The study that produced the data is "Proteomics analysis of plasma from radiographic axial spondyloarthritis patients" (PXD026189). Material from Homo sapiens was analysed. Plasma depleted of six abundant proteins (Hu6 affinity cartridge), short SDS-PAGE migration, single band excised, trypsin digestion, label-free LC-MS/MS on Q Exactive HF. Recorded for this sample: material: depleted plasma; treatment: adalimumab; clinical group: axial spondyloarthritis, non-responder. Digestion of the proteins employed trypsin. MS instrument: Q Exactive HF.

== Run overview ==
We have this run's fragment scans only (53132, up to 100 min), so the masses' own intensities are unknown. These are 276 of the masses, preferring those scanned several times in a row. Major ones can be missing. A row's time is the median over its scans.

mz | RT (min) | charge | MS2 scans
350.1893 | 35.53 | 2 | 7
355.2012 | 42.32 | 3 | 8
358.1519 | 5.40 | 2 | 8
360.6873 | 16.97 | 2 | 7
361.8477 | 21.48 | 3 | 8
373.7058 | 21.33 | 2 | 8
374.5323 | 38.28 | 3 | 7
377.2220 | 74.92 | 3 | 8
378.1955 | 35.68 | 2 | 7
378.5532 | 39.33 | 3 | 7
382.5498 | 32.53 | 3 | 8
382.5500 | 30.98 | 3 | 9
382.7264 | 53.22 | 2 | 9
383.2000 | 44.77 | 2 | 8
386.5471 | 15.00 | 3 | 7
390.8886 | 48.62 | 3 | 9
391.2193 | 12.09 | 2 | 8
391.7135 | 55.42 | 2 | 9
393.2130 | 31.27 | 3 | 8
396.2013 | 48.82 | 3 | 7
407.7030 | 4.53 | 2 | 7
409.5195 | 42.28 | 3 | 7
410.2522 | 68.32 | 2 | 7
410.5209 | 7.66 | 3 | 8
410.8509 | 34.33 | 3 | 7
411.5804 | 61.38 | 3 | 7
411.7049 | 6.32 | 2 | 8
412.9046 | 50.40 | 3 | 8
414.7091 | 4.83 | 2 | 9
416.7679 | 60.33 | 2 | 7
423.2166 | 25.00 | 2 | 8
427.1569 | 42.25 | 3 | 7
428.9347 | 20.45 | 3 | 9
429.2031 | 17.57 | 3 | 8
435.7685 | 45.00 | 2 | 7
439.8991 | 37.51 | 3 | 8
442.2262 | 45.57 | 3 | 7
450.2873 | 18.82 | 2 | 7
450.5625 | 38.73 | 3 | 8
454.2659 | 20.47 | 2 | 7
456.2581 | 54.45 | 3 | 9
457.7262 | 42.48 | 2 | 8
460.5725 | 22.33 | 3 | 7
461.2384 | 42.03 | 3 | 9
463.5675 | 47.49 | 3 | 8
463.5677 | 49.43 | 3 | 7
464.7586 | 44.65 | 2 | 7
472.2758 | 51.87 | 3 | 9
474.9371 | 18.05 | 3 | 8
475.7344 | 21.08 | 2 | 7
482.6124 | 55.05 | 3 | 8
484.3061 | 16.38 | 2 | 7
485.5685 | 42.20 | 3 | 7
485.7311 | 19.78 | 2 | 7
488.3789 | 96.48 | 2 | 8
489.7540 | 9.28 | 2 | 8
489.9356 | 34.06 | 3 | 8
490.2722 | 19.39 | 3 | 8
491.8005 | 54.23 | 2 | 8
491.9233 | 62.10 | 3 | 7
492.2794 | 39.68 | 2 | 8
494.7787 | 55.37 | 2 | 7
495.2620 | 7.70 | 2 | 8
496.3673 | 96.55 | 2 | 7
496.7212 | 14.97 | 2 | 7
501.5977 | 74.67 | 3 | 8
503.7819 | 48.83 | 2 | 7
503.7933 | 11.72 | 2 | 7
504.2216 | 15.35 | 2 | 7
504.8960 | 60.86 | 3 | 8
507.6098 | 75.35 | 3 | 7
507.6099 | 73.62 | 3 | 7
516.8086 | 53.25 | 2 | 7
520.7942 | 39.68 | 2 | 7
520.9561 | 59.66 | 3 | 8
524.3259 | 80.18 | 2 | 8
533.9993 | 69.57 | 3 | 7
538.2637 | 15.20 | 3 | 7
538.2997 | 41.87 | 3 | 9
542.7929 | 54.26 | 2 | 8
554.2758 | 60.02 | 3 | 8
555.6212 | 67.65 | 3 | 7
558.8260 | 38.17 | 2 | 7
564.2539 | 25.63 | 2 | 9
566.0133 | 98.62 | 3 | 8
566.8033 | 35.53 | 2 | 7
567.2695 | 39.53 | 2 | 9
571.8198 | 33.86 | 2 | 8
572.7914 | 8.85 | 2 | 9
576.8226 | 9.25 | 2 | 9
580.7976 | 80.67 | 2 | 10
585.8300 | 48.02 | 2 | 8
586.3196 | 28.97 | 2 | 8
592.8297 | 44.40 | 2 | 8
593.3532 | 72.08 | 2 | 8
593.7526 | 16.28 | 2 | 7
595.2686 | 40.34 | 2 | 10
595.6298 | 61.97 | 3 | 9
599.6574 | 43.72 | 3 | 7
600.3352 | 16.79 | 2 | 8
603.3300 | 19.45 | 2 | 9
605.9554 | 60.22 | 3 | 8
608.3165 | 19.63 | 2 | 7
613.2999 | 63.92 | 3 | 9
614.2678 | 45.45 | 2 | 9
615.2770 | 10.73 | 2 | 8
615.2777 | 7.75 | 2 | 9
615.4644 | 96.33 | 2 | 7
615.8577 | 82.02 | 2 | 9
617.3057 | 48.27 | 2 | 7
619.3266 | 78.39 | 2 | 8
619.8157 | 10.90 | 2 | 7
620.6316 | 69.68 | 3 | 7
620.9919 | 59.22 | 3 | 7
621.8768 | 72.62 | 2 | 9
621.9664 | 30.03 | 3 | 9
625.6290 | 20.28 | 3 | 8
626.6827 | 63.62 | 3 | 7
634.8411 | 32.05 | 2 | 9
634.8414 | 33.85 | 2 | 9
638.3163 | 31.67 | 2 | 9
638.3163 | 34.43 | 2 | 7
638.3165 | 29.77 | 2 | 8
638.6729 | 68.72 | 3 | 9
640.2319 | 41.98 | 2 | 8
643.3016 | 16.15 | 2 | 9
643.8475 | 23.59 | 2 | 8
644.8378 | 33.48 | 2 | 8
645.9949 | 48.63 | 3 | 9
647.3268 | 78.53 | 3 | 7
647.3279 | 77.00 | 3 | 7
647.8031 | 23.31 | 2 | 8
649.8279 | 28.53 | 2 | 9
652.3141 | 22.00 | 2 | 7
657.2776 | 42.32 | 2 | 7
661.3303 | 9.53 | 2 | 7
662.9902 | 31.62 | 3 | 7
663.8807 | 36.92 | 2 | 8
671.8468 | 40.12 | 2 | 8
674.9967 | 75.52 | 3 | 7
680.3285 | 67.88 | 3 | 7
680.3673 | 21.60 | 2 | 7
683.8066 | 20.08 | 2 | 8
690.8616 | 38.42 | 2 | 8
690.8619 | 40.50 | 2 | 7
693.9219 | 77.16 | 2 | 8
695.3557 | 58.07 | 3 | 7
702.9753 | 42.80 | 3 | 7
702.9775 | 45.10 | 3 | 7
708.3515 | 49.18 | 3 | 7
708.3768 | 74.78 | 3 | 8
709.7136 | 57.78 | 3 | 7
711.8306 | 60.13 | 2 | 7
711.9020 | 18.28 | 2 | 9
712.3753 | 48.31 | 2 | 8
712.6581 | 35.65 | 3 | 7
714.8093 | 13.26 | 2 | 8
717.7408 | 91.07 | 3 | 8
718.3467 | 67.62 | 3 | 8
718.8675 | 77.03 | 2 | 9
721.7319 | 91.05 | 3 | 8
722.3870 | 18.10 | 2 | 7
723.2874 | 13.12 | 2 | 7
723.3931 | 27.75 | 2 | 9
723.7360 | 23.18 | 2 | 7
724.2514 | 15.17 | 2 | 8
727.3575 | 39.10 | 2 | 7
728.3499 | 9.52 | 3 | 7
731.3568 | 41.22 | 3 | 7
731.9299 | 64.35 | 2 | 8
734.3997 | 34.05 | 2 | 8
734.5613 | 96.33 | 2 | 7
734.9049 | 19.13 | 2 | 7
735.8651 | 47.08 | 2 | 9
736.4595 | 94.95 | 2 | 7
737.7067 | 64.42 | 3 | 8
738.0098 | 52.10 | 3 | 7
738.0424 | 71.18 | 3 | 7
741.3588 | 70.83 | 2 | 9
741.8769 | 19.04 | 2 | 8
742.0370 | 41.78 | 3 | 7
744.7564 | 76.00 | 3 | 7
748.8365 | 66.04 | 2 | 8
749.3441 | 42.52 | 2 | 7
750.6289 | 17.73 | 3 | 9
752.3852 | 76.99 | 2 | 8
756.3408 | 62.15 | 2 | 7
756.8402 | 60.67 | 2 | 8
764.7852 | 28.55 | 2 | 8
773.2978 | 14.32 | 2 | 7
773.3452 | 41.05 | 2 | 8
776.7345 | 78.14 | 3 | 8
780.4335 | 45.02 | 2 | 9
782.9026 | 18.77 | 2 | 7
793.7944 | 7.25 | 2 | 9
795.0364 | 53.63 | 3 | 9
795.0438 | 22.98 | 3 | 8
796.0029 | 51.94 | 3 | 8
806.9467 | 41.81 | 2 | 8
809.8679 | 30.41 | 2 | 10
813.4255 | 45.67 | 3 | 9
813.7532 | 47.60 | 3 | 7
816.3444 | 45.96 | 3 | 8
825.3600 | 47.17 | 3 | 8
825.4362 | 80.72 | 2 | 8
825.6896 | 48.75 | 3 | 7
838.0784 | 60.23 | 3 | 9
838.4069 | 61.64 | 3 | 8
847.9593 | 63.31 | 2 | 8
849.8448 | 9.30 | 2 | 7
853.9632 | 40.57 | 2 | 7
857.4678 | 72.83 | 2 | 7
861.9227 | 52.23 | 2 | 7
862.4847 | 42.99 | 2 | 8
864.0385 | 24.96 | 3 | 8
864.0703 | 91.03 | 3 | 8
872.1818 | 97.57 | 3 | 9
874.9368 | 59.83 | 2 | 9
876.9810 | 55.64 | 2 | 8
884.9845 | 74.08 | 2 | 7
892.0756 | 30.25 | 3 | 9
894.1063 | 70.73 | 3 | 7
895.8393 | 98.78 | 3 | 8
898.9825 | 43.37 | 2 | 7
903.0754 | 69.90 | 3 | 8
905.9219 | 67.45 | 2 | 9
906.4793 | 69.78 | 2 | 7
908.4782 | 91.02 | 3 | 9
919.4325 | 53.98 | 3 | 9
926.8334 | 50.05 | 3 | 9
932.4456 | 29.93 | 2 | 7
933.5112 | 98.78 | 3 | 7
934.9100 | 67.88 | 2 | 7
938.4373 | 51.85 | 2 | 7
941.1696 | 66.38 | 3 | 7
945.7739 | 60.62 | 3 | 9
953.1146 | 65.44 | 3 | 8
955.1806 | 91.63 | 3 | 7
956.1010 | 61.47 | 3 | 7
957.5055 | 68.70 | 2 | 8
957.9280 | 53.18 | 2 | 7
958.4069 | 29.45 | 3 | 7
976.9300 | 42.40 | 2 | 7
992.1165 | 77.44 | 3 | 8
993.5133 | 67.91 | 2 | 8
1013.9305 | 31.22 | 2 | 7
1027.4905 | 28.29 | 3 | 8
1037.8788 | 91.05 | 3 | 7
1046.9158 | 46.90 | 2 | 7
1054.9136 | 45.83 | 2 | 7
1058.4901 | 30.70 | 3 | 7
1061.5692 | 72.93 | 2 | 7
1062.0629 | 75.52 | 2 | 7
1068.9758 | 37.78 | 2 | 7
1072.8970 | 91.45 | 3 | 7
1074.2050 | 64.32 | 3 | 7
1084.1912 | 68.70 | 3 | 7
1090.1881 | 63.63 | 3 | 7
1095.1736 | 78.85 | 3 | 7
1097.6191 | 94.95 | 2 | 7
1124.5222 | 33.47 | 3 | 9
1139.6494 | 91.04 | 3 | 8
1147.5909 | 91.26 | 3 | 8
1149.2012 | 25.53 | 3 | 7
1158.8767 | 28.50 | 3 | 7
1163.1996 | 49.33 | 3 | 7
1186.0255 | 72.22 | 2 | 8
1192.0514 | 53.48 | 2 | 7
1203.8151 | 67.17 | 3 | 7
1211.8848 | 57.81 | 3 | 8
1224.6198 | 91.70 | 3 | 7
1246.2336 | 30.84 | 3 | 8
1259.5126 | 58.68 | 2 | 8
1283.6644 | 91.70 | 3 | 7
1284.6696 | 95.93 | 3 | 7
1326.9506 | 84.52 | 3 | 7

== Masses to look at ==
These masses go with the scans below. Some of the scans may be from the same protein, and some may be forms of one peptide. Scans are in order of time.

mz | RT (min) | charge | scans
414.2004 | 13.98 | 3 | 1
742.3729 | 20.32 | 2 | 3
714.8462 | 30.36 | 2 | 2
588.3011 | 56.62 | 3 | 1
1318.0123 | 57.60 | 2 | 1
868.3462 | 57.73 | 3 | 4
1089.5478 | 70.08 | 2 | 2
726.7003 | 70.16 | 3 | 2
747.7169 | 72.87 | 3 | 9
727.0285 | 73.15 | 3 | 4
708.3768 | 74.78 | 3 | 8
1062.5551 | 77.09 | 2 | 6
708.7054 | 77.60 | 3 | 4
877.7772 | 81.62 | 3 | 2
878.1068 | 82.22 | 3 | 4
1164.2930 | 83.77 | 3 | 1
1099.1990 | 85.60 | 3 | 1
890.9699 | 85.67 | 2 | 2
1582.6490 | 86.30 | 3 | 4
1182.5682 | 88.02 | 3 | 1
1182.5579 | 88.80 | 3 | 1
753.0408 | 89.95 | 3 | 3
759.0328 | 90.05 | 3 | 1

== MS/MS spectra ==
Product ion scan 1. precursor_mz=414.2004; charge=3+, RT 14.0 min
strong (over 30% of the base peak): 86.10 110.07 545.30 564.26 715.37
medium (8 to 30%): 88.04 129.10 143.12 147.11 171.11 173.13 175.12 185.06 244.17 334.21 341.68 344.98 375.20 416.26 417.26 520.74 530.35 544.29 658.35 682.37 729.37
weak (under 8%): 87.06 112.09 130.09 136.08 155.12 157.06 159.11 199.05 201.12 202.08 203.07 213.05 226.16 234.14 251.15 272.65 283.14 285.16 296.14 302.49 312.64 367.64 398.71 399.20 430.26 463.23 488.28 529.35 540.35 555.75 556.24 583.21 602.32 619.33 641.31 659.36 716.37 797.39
Peptide call: LSN[+0.9840]ENHGIAQ[+0.9840]R, favoured, 75%; else LSNEN[+0.9840]HGIAQ[+0.9840]R, outside chance, 20%
Same sequence; the site is what is uncertain.
Explained peaks for the leading candidate: y(1) 175.12, y(3) 375.20, y(4) 488.28, y(5) 545.30, y(6) 682.37, y(6)²⁺ 341.68, y(7)²⁺ 398.71, y(8)²⁺ 463.23, y(9)²⁺ 520.74, y(10)²⁺ 564.26, b(2) 201.12, y(10)-NH3²⁺ 555.75, a(2) 173.13, int(GI-CO) 143.12, int(GI) 171.11, int(SN[+0.9840]-H2O) 185.06, int(SN[+0.9840]) 203.07, imm L/I 86.10, imm N 87.06, imm H 110.07, imm R-NH3 112.09

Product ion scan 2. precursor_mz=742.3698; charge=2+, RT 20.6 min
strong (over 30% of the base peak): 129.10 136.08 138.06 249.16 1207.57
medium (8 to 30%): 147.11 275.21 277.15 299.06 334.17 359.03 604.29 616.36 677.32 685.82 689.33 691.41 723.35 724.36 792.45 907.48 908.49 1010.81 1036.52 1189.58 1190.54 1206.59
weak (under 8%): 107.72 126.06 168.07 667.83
Peptide call: IYGNQ[+0.9840]DTSSQ[+0.9840]LKK, secure, 98%
Explained peaks: y(1) 147.11, y(2) 275.21, y(6) 691.41, y(7) 792.45, y(8) 907.48, y(9) 1036.52, y(11) 1207.57, y(11)²⁺ 604.29, y(12)²⁺ 685.82, b(2) 277.15, b(3) 334.17, y(1)-H2O 129.10, y(11)-H2O 1189.58, y(11)-NH3 1190.54, y(12)-NH3²⁺ 677.32, a(2) 249.16, imm Y 136.08

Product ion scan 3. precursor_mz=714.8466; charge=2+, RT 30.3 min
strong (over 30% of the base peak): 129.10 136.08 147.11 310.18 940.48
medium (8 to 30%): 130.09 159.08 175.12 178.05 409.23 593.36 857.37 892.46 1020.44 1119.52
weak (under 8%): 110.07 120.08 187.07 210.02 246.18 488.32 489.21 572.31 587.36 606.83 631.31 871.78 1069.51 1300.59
Peptide call: KAC[+57.0215]EPGVDYVYK, secure, 99%
Explained peaks: y(1) 147.11, y(2) 310.18, y(4) 572.31, y(8) 940.48, y(11) 1300.59, b(4) 489.21, b(8) 857.37, b(9) 1020.44, b(10) 1119.52, y(1)-H2O 129.10, y(1)-NH3 130.09, int(PGVDYV) 631.31, imm Y 136.08

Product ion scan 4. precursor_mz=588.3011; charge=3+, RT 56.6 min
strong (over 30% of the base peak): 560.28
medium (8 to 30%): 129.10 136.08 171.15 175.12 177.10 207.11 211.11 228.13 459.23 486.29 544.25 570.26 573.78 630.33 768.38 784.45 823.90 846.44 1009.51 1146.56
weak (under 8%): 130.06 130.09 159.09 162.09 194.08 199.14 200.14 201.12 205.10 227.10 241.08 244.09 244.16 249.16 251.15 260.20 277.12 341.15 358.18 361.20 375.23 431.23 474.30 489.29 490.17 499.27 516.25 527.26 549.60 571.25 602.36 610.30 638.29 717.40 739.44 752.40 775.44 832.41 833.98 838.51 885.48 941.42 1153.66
Peptide call: VQFELHYQ[+0.9840]EVKWR, secure, 99%
Explained peaks: y(1) 175.12, y(2) 361.20, y(3) 489.29, y(5) 717.40, y(6) 846.44, y(7) 1009.51, y(8) 1146.56, y(8)²⁺ 573.78, y(9)²⁺ 630.33, y(11)²⁺ 768.38, y(12)²⁺ 832.41, b(2) 228.13, b(7)²⁺ 459.23, y(12)-NH3²⁺ 823.90, b(2)-NH3 211.11, a(2) 200.14, int(FELH) 527.26, imm Y 136.08, imm W 159.09

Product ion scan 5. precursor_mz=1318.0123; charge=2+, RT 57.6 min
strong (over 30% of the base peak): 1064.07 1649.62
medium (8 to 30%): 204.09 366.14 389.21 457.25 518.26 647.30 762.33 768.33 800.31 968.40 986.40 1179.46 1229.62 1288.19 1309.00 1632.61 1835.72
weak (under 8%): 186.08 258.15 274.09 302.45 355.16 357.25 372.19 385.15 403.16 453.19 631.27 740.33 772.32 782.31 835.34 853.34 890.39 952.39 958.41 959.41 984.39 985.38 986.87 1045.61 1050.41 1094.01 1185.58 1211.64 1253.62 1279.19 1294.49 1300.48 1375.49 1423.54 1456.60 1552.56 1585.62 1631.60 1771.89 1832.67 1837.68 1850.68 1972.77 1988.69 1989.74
Peptide call: no reliable match

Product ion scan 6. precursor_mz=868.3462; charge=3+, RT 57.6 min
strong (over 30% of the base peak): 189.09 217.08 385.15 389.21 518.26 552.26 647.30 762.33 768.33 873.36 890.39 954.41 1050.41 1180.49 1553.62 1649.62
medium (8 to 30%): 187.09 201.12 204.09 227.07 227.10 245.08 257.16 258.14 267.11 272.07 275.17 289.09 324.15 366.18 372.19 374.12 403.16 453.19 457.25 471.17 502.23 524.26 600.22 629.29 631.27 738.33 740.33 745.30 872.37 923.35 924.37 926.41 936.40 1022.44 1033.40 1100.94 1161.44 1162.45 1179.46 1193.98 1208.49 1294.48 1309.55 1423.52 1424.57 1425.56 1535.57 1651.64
Peptide call: DTWVEHWPEEDEC[+57.0215]QDEENQK, secure, 99%
Explained peaks: y(2) 275.17, y(3) 389.21, y(4) 518.26, y(5) 647.30, y(6) 762.33, y(7) 890.39, y(8) 1050.41, y(9) 1179.46, y(10) 1294.48, y(11) 1423.52, y(13) 1649.62, y(17)²⁺ 1100.94, y(18)²⁺ 1193.98, b(2) 217.08, b(3) 403.16, b(4) 502.23, b(5) 631.27, b(6) 768.33, b(7) 954.41, b(9) 1180.49, b(10) 1309.55, b(11) 1424.57, b(12) 1553.62, y(2)-H2O 257.16, y(2)-NH3 258.14, y(3)-NH3 372.19, y(5)-H2O 629.29, y(6)-NH3 745.30, y(7)-H2O 872.37, y(7)-NH3 873.36, y(8)-NH3 1033.40, y(9)-H2O 1161.44, b(3)-H2O 385.15, b(7)-H2O 936.40, a(2) 189.09, a(6) 740.33, a(7) 926.41, int(ED-H2O) 227.07, int(PE) 227.10, int(ED) 245.08, int(EH) 267.11, int(C[+57.0215]Q) 289.09, int(HW) 324.15, int(VEH) 366.18, int(EED) 374.12, int(EHW) 453.19, int(PEED) 471.17, int(WVEH) 552.26, int(PEEDE) 600.22

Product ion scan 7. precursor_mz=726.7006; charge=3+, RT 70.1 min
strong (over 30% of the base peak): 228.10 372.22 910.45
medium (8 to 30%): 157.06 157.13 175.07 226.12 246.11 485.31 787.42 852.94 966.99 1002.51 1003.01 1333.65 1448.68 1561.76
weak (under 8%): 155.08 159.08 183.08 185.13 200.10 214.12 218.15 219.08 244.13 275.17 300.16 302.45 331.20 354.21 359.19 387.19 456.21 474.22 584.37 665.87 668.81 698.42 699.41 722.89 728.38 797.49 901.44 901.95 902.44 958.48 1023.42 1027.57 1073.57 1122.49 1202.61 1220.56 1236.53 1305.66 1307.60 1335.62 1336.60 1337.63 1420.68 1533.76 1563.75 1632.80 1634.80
Peptide call: SSALDMENFRTEVNVLPGAK, secure, 99%
Explained peaks: y(2) 218.15, y(3) 275.17, y(4) 372.22, y(5) 485.31, y(6) 584.37, y(7) 698.42, y(8) 797.49, y(10) 1027.57, y(12)²⁺ 665.87, y(13)²⁺ 722.89, y(14)²⁺ 787.42, y(15)²⁺ 852.94, y(16)²⁺ 910.45, y(17)²⁺ 966.99, y(18)²⁺ 1002.51, b(2) 175.07, b(3) 246.11, b(4) 359.19, b(5) 474.22, y(4)-H2O 354.21, y(16)-H2O²⁺ 901.44, y(17)-NH3²⁺ 958.48, b(2)-H2O 157.06, b(3)-H2O 228.10, b(5)-H2O 456.21, a(4) 331.20, int(PG) 155.08, int(AL-CO) 157.13, int(SA) 159.08, int(AL) 185.13, int(VN) 214.12, int(PGA) 226.12, int(ALD) 300.16, int(SALD) 387.19, y(18)²⁺ iso1 1003.01

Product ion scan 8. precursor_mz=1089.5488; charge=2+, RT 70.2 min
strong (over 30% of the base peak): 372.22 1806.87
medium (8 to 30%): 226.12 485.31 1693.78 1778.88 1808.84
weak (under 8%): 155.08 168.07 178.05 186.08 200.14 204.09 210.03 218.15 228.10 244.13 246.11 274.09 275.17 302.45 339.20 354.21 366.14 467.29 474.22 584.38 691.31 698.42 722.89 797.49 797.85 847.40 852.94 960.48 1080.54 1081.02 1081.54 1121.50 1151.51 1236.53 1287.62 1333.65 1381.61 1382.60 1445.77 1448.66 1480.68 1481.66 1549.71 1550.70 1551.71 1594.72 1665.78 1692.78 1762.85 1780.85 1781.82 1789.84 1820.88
The same neutral mass as scan 7, at another charge and at about the same time. Recurring here: scan 7's y(3), y(4), y(5), y(6), y(7), y(8), y(13)²⁺ and y(15)²⁺.
Peptide call: SSALDMENFRTEVNVLPGAK, secure, 99%
Explained peaks: y(2) 218.15, y(3) 275.17, y(4) 372.22, y(5) 485.31, y(6) 584.38, y(7) 698.42, y(8) 797.49, y(13)²⁺ 722.89, y(15)²⁺ 852.94, b(3) 246.11, b(5) 474.22, b(10) 1151.51, b(12) 1381.61, b(12)²⁺ 691.31, b(13) 1480.68, b(14) 1594.72, b(14)²⁺ 797.85, b(15) 1693.78, b(15)²⁺ 847.40, b(16) 1806.87, y(2)-H2O 200.14, y(4)-H2O 354.21, b(3)-H2O 228.10, b(16)-NH3 1789.84, a(15) 1665.78, a(16) 1778.88, p-H2O²⁺ 1080.54, p-NH3²⁺ 1081.02, int(PG) 155.08, int(PGA) 226.12, int(LPGA) 339.20

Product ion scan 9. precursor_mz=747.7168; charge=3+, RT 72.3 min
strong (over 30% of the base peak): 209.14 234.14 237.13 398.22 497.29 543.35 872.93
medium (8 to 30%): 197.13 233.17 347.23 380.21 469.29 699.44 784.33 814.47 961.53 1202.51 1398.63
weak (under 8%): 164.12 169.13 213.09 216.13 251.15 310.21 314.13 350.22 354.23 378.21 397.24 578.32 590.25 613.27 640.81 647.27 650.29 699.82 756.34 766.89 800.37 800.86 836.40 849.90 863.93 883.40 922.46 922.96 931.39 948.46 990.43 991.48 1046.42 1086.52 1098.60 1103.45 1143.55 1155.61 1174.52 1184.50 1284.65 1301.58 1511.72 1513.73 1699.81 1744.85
Peptide call: FLHVPDTFEGHFDGVPVISK, secure, 99%
Explained peaks: y(2) 234.14, y(3) 347.23, y(5) 543.35, y(7) 699.44, y(8) 814.47, y(9) 961.53, y(10) 1098.60, y(11) 1155.61, y(11)²⁺ 578.32, y(12) 1284.65, y(14)²⁺ 766.89, y(16) 1744.85, y(16)²⁺ 872.93, y(17)²⁺ 922.46, b(3) 398.22, b(4) 497.29, b(9) 1086.52, b(10) 1143.55, b(11)²⁺ 640.81, b(14)²⁺ 800.37, b(15)²⁺ 849.90, y(2)-H2O 216.13, y(16)-H2O²⁺ 863.93, b(3)-H2O 380.21, a(2) 233.17, a(4) 469.29, int(VP-CO) 169.13, int(VP) 197.13, int(HV-CO) 209.14, int(PD) 213.09, int(HV) 237.13, int(LH) 251.15, int(PVI) 310.21, int(PDT) 314.13, int(LHV) 350.22, int(PVIS) 397.24, int(PDTFE) 590.25, int(PDTFEG) 647.27, b(14)²⁺ iso1 800.86, y(17)²⁺ iso1 922.96

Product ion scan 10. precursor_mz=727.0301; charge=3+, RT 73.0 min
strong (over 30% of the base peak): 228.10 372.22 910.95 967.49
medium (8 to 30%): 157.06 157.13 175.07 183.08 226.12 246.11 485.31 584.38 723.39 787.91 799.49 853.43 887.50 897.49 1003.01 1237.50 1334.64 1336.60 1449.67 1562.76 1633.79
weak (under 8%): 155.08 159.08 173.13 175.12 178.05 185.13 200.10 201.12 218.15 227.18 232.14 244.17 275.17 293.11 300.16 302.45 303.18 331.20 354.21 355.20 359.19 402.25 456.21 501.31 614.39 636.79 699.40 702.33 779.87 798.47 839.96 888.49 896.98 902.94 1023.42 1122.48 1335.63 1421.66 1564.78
Relative to scan 8, this peptide measures about 0.99 Da heavier. Shared peaks include that scan's b(3), y(2), y(3), y(4), y(5) and y(6). Moved by the same mass, divided by the ion's charge: that scan's y(7) to 699.40, y(8) to 798.47, y(13)²⁺ to 723.39, y(15)²⁺ to 853.43.
Peptide call: SSALDMENFRTEVN[+0.9840]VLPGAK, secure, 99%
Explained peaks: y(2) 218.15, y(3) 275.17, y(4) 372.22, y(5) 485.31, y(6) 584.38, y(7) 699.40, y(8) 798.47, y(13)²⁺ 723.39, y(14)²⁺ 787.91, y(15)²⁺ 853.43, y(16)²⁺ 910.95, y(17)²⁺ 967.49, y(18)²⁺ 1003.01, b(2) 175.07, b(3) 246.11, b(4) 359.19, y(2)-NH3 201.12, y(4)-H2O 354.21, y(4)-NH3 355.20, b(2)-H2O 157.06, b(3)-H2O 228.10, b(5)-H2O 456.21, a(4) 331.20, int(PG) 155.08, int(AL-CO) 157.13, int(SA) 159.08, int(AL) 185.13, int(PGA) 226.12, int(ALD) 300.16

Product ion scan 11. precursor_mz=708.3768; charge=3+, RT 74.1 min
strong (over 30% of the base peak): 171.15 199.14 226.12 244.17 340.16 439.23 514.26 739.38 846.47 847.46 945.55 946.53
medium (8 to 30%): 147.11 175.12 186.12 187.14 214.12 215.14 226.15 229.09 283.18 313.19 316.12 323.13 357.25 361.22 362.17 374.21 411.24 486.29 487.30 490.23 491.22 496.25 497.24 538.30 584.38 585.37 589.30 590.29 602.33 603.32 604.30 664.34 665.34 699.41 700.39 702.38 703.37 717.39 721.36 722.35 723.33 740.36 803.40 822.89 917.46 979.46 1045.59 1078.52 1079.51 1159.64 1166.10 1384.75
Peptide call: VVNNSPQPQNVVFDVQ[+0.9840]IPK, secure, 98%
Explained peaks: y(1) 147.11, y(2) 244.17, y(3) 357.25, y(4) 486.29, y(5) 585.37, y(6) 700.39, y(7) 847.46, y(8) 946.53, y(9) 1045.59, y(10) 1159.64, y(12) 1384.75, b(2) 199.14, b(3) 313.19, b(5) 514.26, b(7) 739.38, b(10) 1078.52, y(2)-H2O 226.15, b(5)-H2O 496.25, b(5)-NH3 497.24, b(7)-H2O 721.36, b(7)-NH3 722.35, a(2) 171.15, p-H2O³⁺ 702.38, int(VN-CO) 186.12, int(VN) 214.12, int(PQ) 226.12, int(NN) 229.09, int(NNS) 316.12, int(PQN) 340.16, int(VFD) 362.17, int(PQNV) 439.23, int(FDVQ[+0.9840]) 491.22, int(PQPQNV) 664.34

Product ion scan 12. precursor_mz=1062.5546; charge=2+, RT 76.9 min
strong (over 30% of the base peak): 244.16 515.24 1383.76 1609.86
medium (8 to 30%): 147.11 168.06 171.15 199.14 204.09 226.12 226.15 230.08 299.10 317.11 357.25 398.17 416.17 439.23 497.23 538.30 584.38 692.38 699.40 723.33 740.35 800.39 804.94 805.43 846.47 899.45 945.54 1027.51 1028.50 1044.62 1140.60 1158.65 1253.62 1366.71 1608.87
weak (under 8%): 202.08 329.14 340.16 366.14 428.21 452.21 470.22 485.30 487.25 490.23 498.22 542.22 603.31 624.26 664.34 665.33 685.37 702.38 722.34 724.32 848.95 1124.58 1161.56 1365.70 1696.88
Relative to scan 11, the neutral mass is about 0.99 Da heavier. The peaks in common include scan 11's b(2), y(1), y(2) and y(3). Shifted by that mass: that scan's b(5) to 515.24.
Peptide call: VVN[+0.9840]NSPQ[+0.9840]PQNVVFDVQIPK, favoured, 75%; else VVN[+0.9840]NSPQPQNVVFDVQIPK as its M+1 isotope, outside chance, 15%; else VVNN[+0.9840]SPQ[+0.9840]PQNVVFDVQIPK, outside chance, 5%
Explained peaks for the leading candidate: y(1) 147.11, y(2) 244.16, y(3) 357.25, y(4) 485.30, y(5) 584.38, y(6) 699.40, y(7) 846.47, y(8) 945.54, y(9) 1044.62, y(10) 1158.65, y(12) 1383.76, y(12)²⁺ 692.38, y(14) 1609.86, y(14)²⁺ 805.43, y(15) 1696.88, y(15)²⁺ 848.95, b(2) 199.14, b(4) 428.21, b(5) 515.24, y(2)-H2O 226.15, b(5)-H2O 497.23, b(5)-NH3 498.22, b(7)-H2O 723.33, b(11)-H2O 1161.56, a(2) 171.15, a(5) 487.25, int(NS) 202.08, int(PQ) 226.12, int(N[+0.9840]N) 230.08, int(N[+0.9840]NS-H2O) 299.10, int(N[+0.9840]NS) 317.11, int(VN[+0.9840]N) 329.14, int(PQN) 340.16, int(VN[+0.9840]NS) 416.17, int(PQNV) 439.23, int(PQ[+0.9840]PQ) 452.21, int(FDVQ) 490.23, int(PQNVV) 538.30, int(PQ[+0.9840]PQNV) 665.33, int(PQNVVF) 685.37

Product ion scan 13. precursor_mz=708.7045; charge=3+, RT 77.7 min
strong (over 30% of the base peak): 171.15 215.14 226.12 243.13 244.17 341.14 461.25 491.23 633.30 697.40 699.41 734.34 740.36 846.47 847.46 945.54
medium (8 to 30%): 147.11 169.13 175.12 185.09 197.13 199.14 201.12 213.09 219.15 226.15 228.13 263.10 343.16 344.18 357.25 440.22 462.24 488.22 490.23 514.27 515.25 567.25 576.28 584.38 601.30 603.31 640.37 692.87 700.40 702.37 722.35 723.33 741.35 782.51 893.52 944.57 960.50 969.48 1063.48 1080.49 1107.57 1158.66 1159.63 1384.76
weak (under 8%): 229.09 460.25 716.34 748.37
Peptide call: VVNNSPQ[+0.9840]PQ[+0.9840]NVVFDVQIPK, outside chance, 25%; else VVNNSPQ[+0.9840]PQN[+0.9840]VVFDVQIPK, outside chance, 25%; else VVNN[+0.9840]SPQPQ[+0.9840]NVVFDVQIPK, outside chance, 10%; else VVNN[+0.9840]SPQPQN[+0.9840]VVFDVQIPK, outside chance, 10%
Same sequence; the site is what is uncertain.
Explained peaks for the leading candidate: y(1) 147.11, y(2) 244.17, y(3) 357.25, y(5) 584.38, y(6) 699.41, y(7) 846.47, y(8) 945.54, y(10) 1158.66, y(12) 1384.76, y(12)²⁺ 692.87, b(2) 199.14, b(5) 514.27, b(7) 740.36, b(10) 1080.49, y(2)-H2O 226.15, b(7)-H2O 722.35, b(7)-NH3 723.33, b(10)-NH3 1063.48, a(2) 171.15, int(PQ[+0.9840]N) 341.14, int(Q[+0.9840]NV) 343.16, int(PQ[+0.9840]NV) 440.22, int(NVVF) 460.25, int(FDVQ) 490.23, int(PQ[+0.9840]PQ[+0.9840]N) 567.25

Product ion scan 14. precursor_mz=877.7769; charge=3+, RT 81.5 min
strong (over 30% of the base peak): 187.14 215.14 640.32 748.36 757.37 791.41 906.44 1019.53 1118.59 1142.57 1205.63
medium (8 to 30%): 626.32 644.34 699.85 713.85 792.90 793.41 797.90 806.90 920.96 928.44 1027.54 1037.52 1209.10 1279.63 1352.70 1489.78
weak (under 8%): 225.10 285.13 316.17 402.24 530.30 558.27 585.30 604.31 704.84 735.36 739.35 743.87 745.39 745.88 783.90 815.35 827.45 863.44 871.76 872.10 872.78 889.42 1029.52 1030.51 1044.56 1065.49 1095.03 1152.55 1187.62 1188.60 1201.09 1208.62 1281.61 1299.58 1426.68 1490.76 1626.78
Peptide call: TILDDLRAEDHFSVIDFNQNIR, secure, 99%
Explained peaks: y(3) 402.24, y(4) 530.30, y(5) 644.34, y(6) 791.41, y(7) 906.44, y(8) 1019.53, y(9) 1118.59, y(10) 1205.63, y(11) 1352.70, y(12)²⁺ 745.39, y(17)²⁺ 1037.52, y(18)²⁺ 1095.03, y(19)²⁺ 1152.55, y(20)²⁺ 1209.10, b(2) 215.14, b(5) 558.27, b(7) 827.45, b(9) 1027.54, b(10) 1142.57, b(11) 1279.63, b(11)²⁺ 640.32, b(12) 1426.68, b(12)²⁺ 713.85, b(13)²⁺ 757.37, b(14)²⁺ 806.90, b(15)²⁺ 863.44, b(16)²⁺ 920.96, y(7)-NH3 889.42, y(10)-H2O 1187.62, y(10)-NH3 1188.60, b(12)-H2O²⁺ 704.84, b(13)-H2O²⁺ 748.36, b(14)-H2O²⁺ 797.90, a(2) 187.14, p-H2O³⁺ 871.76, p-NH3³⁺ 872.10, int(HF) 285.13

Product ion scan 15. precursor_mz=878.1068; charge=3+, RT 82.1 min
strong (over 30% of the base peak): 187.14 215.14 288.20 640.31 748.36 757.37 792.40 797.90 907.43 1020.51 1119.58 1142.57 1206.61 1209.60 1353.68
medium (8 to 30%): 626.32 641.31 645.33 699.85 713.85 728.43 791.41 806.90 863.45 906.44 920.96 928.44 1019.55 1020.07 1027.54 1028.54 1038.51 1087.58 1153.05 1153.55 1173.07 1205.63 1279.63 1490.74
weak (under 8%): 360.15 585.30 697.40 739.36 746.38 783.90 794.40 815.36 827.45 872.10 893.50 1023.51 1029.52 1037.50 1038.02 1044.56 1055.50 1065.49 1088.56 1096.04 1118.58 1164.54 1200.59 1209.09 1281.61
Compared with scan 14, this peptide measures about 0.99 Da heavier. Shared peaks include scan 14's b(10), b(11), b(11)²⁺, b(12)²⁺, b(13)²⁺, b(14)²⁺, b(15)²⁺ and b(16)²⁺. Shifted by that mass: that scan's y(5) to 645.33, y(6) to 792.40, y(7) to 907.43, y(8) to 1020.51, y(9) to 1119.58.
Peptide call: TILDDLRAEDHFSVIDFNQN[+0.9840]IR, probable, 95%
Explained peaks: y(2) 288.20, y(5) 645.33, y(6) 792.40, y(7) 907.43, y(8) 1020.51, y(9) 1119.58, y(10) 1206.61, y(11) 1353.68, y(12) 1490.74, y(17)²⁺ 1038.02, y(19)²⁺ 1153.05, y(20)²⁺ 1209.60, b(2) 215.14, b(7) 827.45, b(9) 1027.54, b(10) 1142.57, b(11) 1279.63, b(11)²⁺ 640.31, b(12)²⁺ 713.85, b(13)²⁺ 757.37, b(14)²⁺ 806.90, b(15)²⁺ 863.45, b(16)²⁺ 920.96, b(20)²⁺ 1173.07, y(20)-H2O²⁺ 1200.59, b(13)-H2O²⁺ 748.36, b(14)-H2O²⁺ 797.90, b(20)-NH3²⁺ 1164.54, a(2) 187.14, p-H2O³⁺ 872.10, y(19)²⁺ iso1 1153.55

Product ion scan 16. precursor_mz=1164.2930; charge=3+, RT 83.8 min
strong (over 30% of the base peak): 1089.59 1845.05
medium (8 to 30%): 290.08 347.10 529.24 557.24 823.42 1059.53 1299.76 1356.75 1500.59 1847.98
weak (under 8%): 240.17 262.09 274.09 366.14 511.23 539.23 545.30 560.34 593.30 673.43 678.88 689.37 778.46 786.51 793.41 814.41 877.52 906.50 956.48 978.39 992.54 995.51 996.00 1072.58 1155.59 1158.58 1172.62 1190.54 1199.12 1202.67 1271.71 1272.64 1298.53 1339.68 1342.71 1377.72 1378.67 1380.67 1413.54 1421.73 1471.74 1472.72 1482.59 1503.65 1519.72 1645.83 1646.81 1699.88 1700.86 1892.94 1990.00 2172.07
Peptide call: unknown

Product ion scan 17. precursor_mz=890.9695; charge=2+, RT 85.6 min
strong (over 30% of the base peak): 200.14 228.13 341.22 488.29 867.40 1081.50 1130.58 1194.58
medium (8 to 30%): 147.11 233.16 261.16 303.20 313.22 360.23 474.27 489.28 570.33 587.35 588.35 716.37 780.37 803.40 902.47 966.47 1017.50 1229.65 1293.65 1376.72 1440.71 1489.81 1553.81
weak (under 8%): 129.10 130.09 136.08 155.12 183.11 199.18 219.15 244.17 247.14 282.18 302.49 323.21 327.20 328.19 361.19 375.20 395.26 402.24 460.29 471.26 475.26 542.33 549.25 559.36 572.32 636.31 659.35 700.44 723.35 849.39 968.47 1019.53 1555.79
Peptide call: NILFVIDVSGSM[+15.9949]WGVK, secure, 99%
Explained peaks: y(1) 147.11, y(3) 303.20, y(4) 489.28, y(5) 636.31, y(6) 723.35, y(7) 780.37, y(8) 867.40, y(9) 966.47, y(10) 1081.50, y(11) 1194.58, y(12) 1293.65, y(13) 1440.71, y(14) 1553.81, b(2) 228.13, b(3) 341.22, b(4) 488.29, b(5) 587.35, b(6) 700.44, y(1)-H2O 129.10, y(1)-NH3 130.09, y(5)-CH4SO 572.32, y(6)-CH4SO 659.35, y(7)-CH4SO 716.37, y(8)-CH4SO 803.40, y(8)-H2O 849.39, y(9)-CH4SO 902.47, y(10)-CH4SO 1017.50, y(11)-CH4SO 1130.58, y(12)-CH4SO 1229.65, y(13)-CH4SO 1376.72, y(14)-CH4SO 1489.81, b(3)-H2O 323.21, b(4)-NH3 471.26, b(5)-NH3 570.33, a(2) 200.14, a(3) 313.22, a(4) 460.29, a(5) 559.36, int(FV-CO) 219.15, int(LF-CO) 233.16, int(FV) 247.14, int(LF) 261.16, int(VID) 328.19, int(LFV) 360.23

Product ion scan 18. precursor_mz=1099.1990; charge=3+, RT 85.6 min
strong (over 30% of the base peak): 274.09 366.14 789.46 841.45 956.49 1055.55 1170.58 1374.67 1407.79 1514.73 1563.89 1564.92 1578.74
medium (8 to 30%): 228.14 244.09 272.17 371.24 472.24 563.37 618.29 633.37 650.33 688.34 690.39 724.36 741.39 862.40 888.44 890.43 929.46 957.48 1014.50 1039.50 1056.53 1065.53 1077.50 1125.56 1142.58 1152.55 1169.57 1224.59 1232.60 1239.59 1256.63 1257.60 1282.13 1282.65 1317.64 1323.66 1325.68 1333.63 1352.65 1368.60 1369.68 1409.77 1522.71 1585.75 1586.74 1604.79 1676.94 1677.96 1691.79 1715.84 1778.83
Peptide call: N[+0.9840]VKENIQDNISLFSLGM[+15.9949]GFDVDYDFLKR as its M+1 isotope, outside chance, 30%; else N[+0.9840]VKENIQ[+0.9840]DNISLFSLGM[+15.9949]GFDVDYDFLKR, outside chance, 15%; else N[+0.9840]VKENIQDN[+0.9840]ISLFSLGM[+15.9949]GFDVDYDFLKR, outside chance, 15%; else N[+0.9840]VKEN[+0.9840]IQDNISLFSLGM[+15.9949]GFDVDYDFLKR, outside chance, 15%
Explained peaks for the leading candidate: y(4) 563.37, y(6) 841.45, y(7) 956.49, y(8) 1055.55, y(9) 1170.58, y(10) 1317.64, y(11) 1374.67, y(13) 1578.74, y(14) 1691.79, y(15) 1778.83, b(4) 472.24, b(10) 1169.57, b(11) 1256.63, b(12) 1369.68, y(10)-H2O²⁺ 650.33, y(13)-CH4SO 1514.73, b(10)-NH3 1152.55, b(11)-NH3 1239.59, b(12)-NH3 1352.65, b(14)-H2O 1585.75, b(14)-NH3 1586.74

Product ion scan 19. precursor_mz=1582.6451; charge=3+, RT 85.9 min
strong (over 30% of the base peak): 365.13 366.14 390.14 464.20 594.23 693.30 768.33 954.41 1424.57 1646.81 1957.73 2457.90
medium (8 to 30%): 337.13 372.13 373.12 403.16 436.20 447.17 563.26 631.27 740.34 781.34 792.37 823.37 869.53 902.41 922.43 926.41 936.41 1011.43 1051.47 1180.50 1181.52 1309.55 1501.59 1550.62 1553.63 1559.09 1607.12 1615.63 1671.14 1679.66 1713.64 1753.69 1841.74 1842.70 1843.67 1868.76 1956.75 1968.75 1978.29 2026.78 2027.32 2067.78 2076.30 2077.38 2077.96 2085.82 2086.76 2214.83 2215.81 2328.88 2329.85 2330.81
Peptide call: DTWVEHWPEEDEC[+57.0215]Q[+0.9840]DEENQKQC[+57.0215]QDLGAFTESMVVFGC[+57.0215]PN as its M+1 isotope, probable, 90%
Explained peaks: y(3) 390.14, y(4) 447.17, y(5) 594.23, y(6) 693.30, y(7) 792.37, b(3) 403.16, b(5) 631.27, b(6) 768.33, b(7) 954.41, b(8) 1051.47, b(9) 1180.50, b(10) 1309.55, b(11) 1424.57, b(12) 1553.63, b(13) 1713.64, b(14) 1842.70, b(15) 1957.73, b(16) 2086.76, b(17) 2215.81, b(18) 2329.85, b(19) 2457.90, b(23)²⁺ 1501.59, b(24)²⁺ 1559.09, b(25)²⁺ 1615.63, b(27)²⁺ 1679.66, y(3)-H2O 372.13, y(3)-NH3 373.12, b(7)-H2O 936.41, b(25)-NH3²⁺ 1607.12, b(27)-NH3²⁺ 1671.14, b(32)-NH3²⁺ 1968.75, a(6) 740.34, a(7) 926.41, int(FGC[+57.0215]) 365.13, int(VFGC[+57.0215]) 464.20

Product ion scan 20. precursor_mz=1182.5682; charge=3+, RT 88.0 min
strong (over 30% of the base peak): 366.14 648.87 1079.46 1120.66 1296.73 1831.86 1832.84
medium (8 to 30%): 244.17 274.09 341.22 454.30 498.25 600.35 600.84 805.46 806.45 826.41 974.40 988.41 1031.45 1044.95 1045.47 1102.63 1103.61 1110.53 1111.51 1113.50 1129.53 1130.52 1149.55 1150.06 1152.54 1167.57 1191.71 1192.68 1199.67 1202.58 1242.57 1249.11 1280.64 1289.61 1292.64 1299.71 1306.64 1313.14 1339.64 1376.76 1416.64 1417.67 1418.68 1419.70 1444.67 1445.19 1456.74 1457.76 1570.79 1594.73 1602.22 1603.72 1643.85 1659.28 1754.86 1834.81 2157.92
Peptide call: VQLSNDFDEYIM[+15.9949]AIEQTIKSGSDEVQVGQQR as its M+2 isotope, outside chance, 35%; else VQLSNDFDEYIM[+15.9949]AIEQ[+0.9840]TIKSGSDEVQVGQQR as its M+1 isotope, outside chance, 15%; else VQLSN[+0.9840]DFDEYIM[+15.9949]AIEQTIKSGSDEVQVGQQR as its M+1 isotope, outside chance, 10%
The extra dalton could be deamidation or an isotope peak.
Explained peaks for the leading candidate: y(11) 1202.58, y(12) 1289.61, y(20)²⁺ 1110.53, y(23)²⁺ 1313.14, y(28)²⁺ 1602.22, b(3) 341.22, b(9)-NH3 1031.45

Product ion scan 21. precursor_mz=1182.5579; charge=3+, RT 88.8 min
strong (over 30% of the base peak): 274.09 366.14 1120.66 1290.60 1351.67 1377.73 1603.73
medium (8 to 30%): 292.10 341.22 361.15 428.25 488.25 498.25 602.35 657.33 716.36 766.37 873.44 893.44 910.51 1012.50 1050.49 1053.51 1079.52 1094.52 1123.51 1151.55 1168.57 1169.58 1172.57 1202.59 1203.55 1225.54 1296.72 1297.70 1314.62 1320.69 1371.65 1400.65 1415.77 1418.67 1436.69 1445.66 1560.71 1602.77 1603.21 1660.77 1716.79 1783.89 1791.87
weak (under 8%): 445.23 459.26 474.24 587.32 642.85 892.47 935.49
Peptide call: VQLSNDFDEYIM[+15.9949]AIEQ[+0.9840]TIKSGSDEVQ[+0.9840]VGQQR, uncertain, 55%; else VQLSN[+0.9840]DFDEYIM[+15.9949]AIEQTIKSGSDEVQ[+0.9840]VGQQR, outside chance, 20%
Same sequence; the site is what is uncertain.
Explained peaks for the leading candidate: y(4) 488.25, y(5) 587.32, y(6) 716.36, y(11) 1203.55, y(12) 1290.60, y(13) 1418.67, y(14)²⁺ 766.37, y(24)²⁺ 1371.65, y(28)²⁺ 1603.21, b(3) 341.22, b(4) 428.25, b(6) 657.33, y(13)-H2O 1400.65, y(28)²⁺ iso1 1603.73

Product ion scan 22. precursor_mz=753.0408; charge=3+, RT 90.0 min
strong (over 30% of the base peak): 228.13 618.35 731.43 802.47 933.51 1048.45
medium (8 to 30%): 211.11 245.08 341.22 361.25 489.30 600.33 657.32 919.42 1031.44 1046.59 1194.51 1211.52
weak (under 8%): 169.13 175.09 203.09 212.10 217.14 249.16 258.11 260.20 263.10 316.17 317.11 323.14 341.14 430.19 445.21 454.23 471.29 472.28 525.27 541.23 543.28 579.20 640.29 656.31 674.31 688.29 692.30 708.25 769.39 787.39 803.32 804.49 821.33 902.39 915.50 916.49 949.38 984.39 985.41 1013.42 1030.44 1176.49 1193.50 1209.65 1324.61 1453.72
Peptide call: VQLSNDFDEYIMAIEQTIK, secure, 99%
Explained peaks: y(2) 260.20, y(3) 361.25, y(4) 489.30, y(5) 618.35, y(6) 731.43, y(7) 802.47, y(8) 933.51, y(9) 1046.59, y(10) 1209.65, y(12) 1453.72, b(2) 228.13, b(3) 341.22, b(6) 657.32, b(8) 919.42, b(10) 1211.52, b(11) 1324.61, y(4)-H2O 471.29, y(4)-NH3 472.28, y(5)-H2O 600.33, y(8)-H2O 915.50, b(2)-NH3 211.11, b(5)-NH3 525.27, b(6)-NH3 640.29, b(8)-NH3 902.39, b(9)-H2O 1030.44, b(9)-NH3 1031.44, b(10)-H2O 1193.50, int(MA-CO) 175.09, int(MA) 203.09, int(DE) 245.08, int(EQ) 258.11, int(DF) 263.10, int(IMA) 316.17, int(SND) 317.11, int(LSND) 430.19, int(MAIE) 445.21

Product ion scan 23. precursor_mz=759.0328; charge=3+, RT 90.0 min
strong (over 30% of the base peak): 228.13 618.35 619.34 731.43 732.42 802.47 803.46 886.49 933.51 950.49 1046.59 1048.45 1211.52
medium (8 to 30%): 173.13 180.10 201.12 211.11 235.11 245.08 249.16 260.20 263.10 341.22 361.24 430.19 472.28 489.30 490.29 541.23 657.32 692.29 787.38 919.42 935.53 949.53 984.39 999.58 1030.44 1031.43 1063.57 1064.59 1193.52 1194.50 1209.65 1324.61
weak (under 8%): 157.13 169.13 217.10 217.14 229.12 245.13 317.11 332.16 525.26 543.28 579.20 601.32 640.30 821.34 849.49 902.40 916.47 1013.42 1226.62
Peptide call: VQLSNDFDEYIM[+15.9949]AIEQ[+0.9840]TIK as its M+1 isotope, probable, 90%
Explained peaks: y(2) 260.20, y(3) 361.24, y(4) 490.29, y(5) 619.34, y(6) 732.42, y(7) 803.46, y(8) 950.49, y(9) 1063.57, y(10) 1226.62, b(2) 228.13, b(3) 341.22, b(6) 657.32, b(8) 919.42, b(9) 1048.45, b(10) 1211.52, b(11) 1324.61, y(4)-H2O 472.28, y(5)-H2O 601.32, y(8)-CH4SO 886.49, y(9)-CH4SO 999.58, b(2)-NH3 211.11, b(5)-NH3 525.26, b(6)-NH3 640.30, b(7)-NH3 787.38, b(8)-NH3 902.40, b(9)-H2O 1030.44, b(9)-NH3 1031.43, b(10)-H2O 1193.52, b(10)-NH3 1194.50, int(LS-CO) 173.13, int(LS) 201.12, int(DF-CO) 235.11, int(DE) 245.08, int(DF) 263.10, int(SND) 317.11, int(IM[+15.9949]A) 332.16, int(LSND) 430.19

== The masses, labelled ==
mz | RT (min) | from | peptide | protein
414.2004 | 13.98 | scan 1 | LSN[+0.9840]ENHGIAQ[+0.9840]R (site uncertain) | ITIH2
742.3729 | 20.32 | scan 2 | IYGNQ[+0.9840]DTSSQ[+0.9840]LKK | ITIH2
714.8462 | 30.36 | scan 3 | KAC[+57.0215]EPGVDYVYK | C3
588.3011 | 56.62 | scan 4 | VQFELHYQ[+0.9840]EVKWR | ITIH2
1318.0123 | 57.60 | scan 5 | no label | -
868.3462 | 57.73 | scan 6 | DTWVEHWPEEDEC[+57.0215]QDEENQK | C3
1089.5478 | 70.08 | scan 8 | SSALDMENFRTEVNVLPGAK | ITIH2
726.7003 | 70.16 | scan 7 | SSALDMENFRTEVNVLPGAK | ITIH2
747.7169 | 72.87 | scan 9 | FLHVPDTFEGHFDGVPVISK | ITIH2
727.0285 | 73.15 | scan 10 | SSALDMENFRTEVN[+0.9840]VLPGAK | ITIH2
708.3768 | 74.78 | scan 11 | VVNNSPQPQNVVFDVQ[+0.9840]IPK | ITIH2
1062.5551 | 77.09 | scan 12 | VVN[+0.9840]NSPQ[+0.9840]PQNVVFDVQIPK (modification uncertain) | ITIH2
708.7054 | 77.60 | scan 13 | VVNNSPQ[+0.9840]PQ[+0.9840]NVVFDVQIPK (only a guess) | ITIH2, if the peptide is right
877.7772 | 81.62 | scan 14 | TILDDLRAEDHFSVIDFNQNIR | ITIH2
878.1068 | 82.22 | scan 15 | TILDDLRAEDHFSVIDFNQN[+0.9840]IR | ITIH2
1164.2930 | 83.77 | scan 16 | no label | -
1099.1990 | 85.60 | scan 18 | N[+0.9840]VKENIQDNISLFSLGM[+15.9949]GFDVDYDFLKR as its M+1 isotope (only a guess) | ITIH2, if the peptide is right
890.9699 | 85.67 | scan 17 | NILFVIDVSGSM[+15.9949]WGVK | ITIH2
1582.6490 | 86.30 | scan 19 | DTWVEHWPEEDEC[+57.0215]Q[+0.9840]DEENQKQC[+57.0215]QDLGAFTESMVVFGC[+57.0215]PN as its M+1 isotope | C3
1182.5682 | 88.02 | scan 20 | VQLSNDFDEYIM[+15.9949]AIEQTIKSGSDEVQVGQQR as its M+2 isotope (only a guess) | C3, if the peptide is right
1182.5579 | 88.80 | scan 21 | VQLSNDFDEYIM[+15.9949]AIEQ[+0.9840]TIKSGSDEVQ[+0.9840]VGQQR (uncertain) | C3, if the peptide is right
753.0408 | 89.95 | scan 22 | VQLSNDFDEYIMAIEQTIK | C3
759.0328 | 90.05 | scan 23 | VQLSNDFDEYIM[+15.9949]AIEQ[+0.9840]TIK as its M+1 isotope | C3

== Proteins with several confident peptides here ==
- Scans 1, 2, 4, 7, 8, 9, 10, 11, 12, 14, 15 and 17: 8 peptides of Inter-alpha-trypsin inhibitor heavy chain H2 (ITIH2, P19823). These scans cover residues 94-112, 157-189, 223-242, 310-325, 335-356 and 465-488 of its 946 residues. Scans 13 and 18 may belong here too.
- Scans 3, 6, 19, 22 and 23: 4 peptides of Complement C3 (C3, P01024). These scans cover residues 1535-1546, 1552-1570 and 1625-1663 of its 1663 residues. Scans 20 and 21 may belong here too.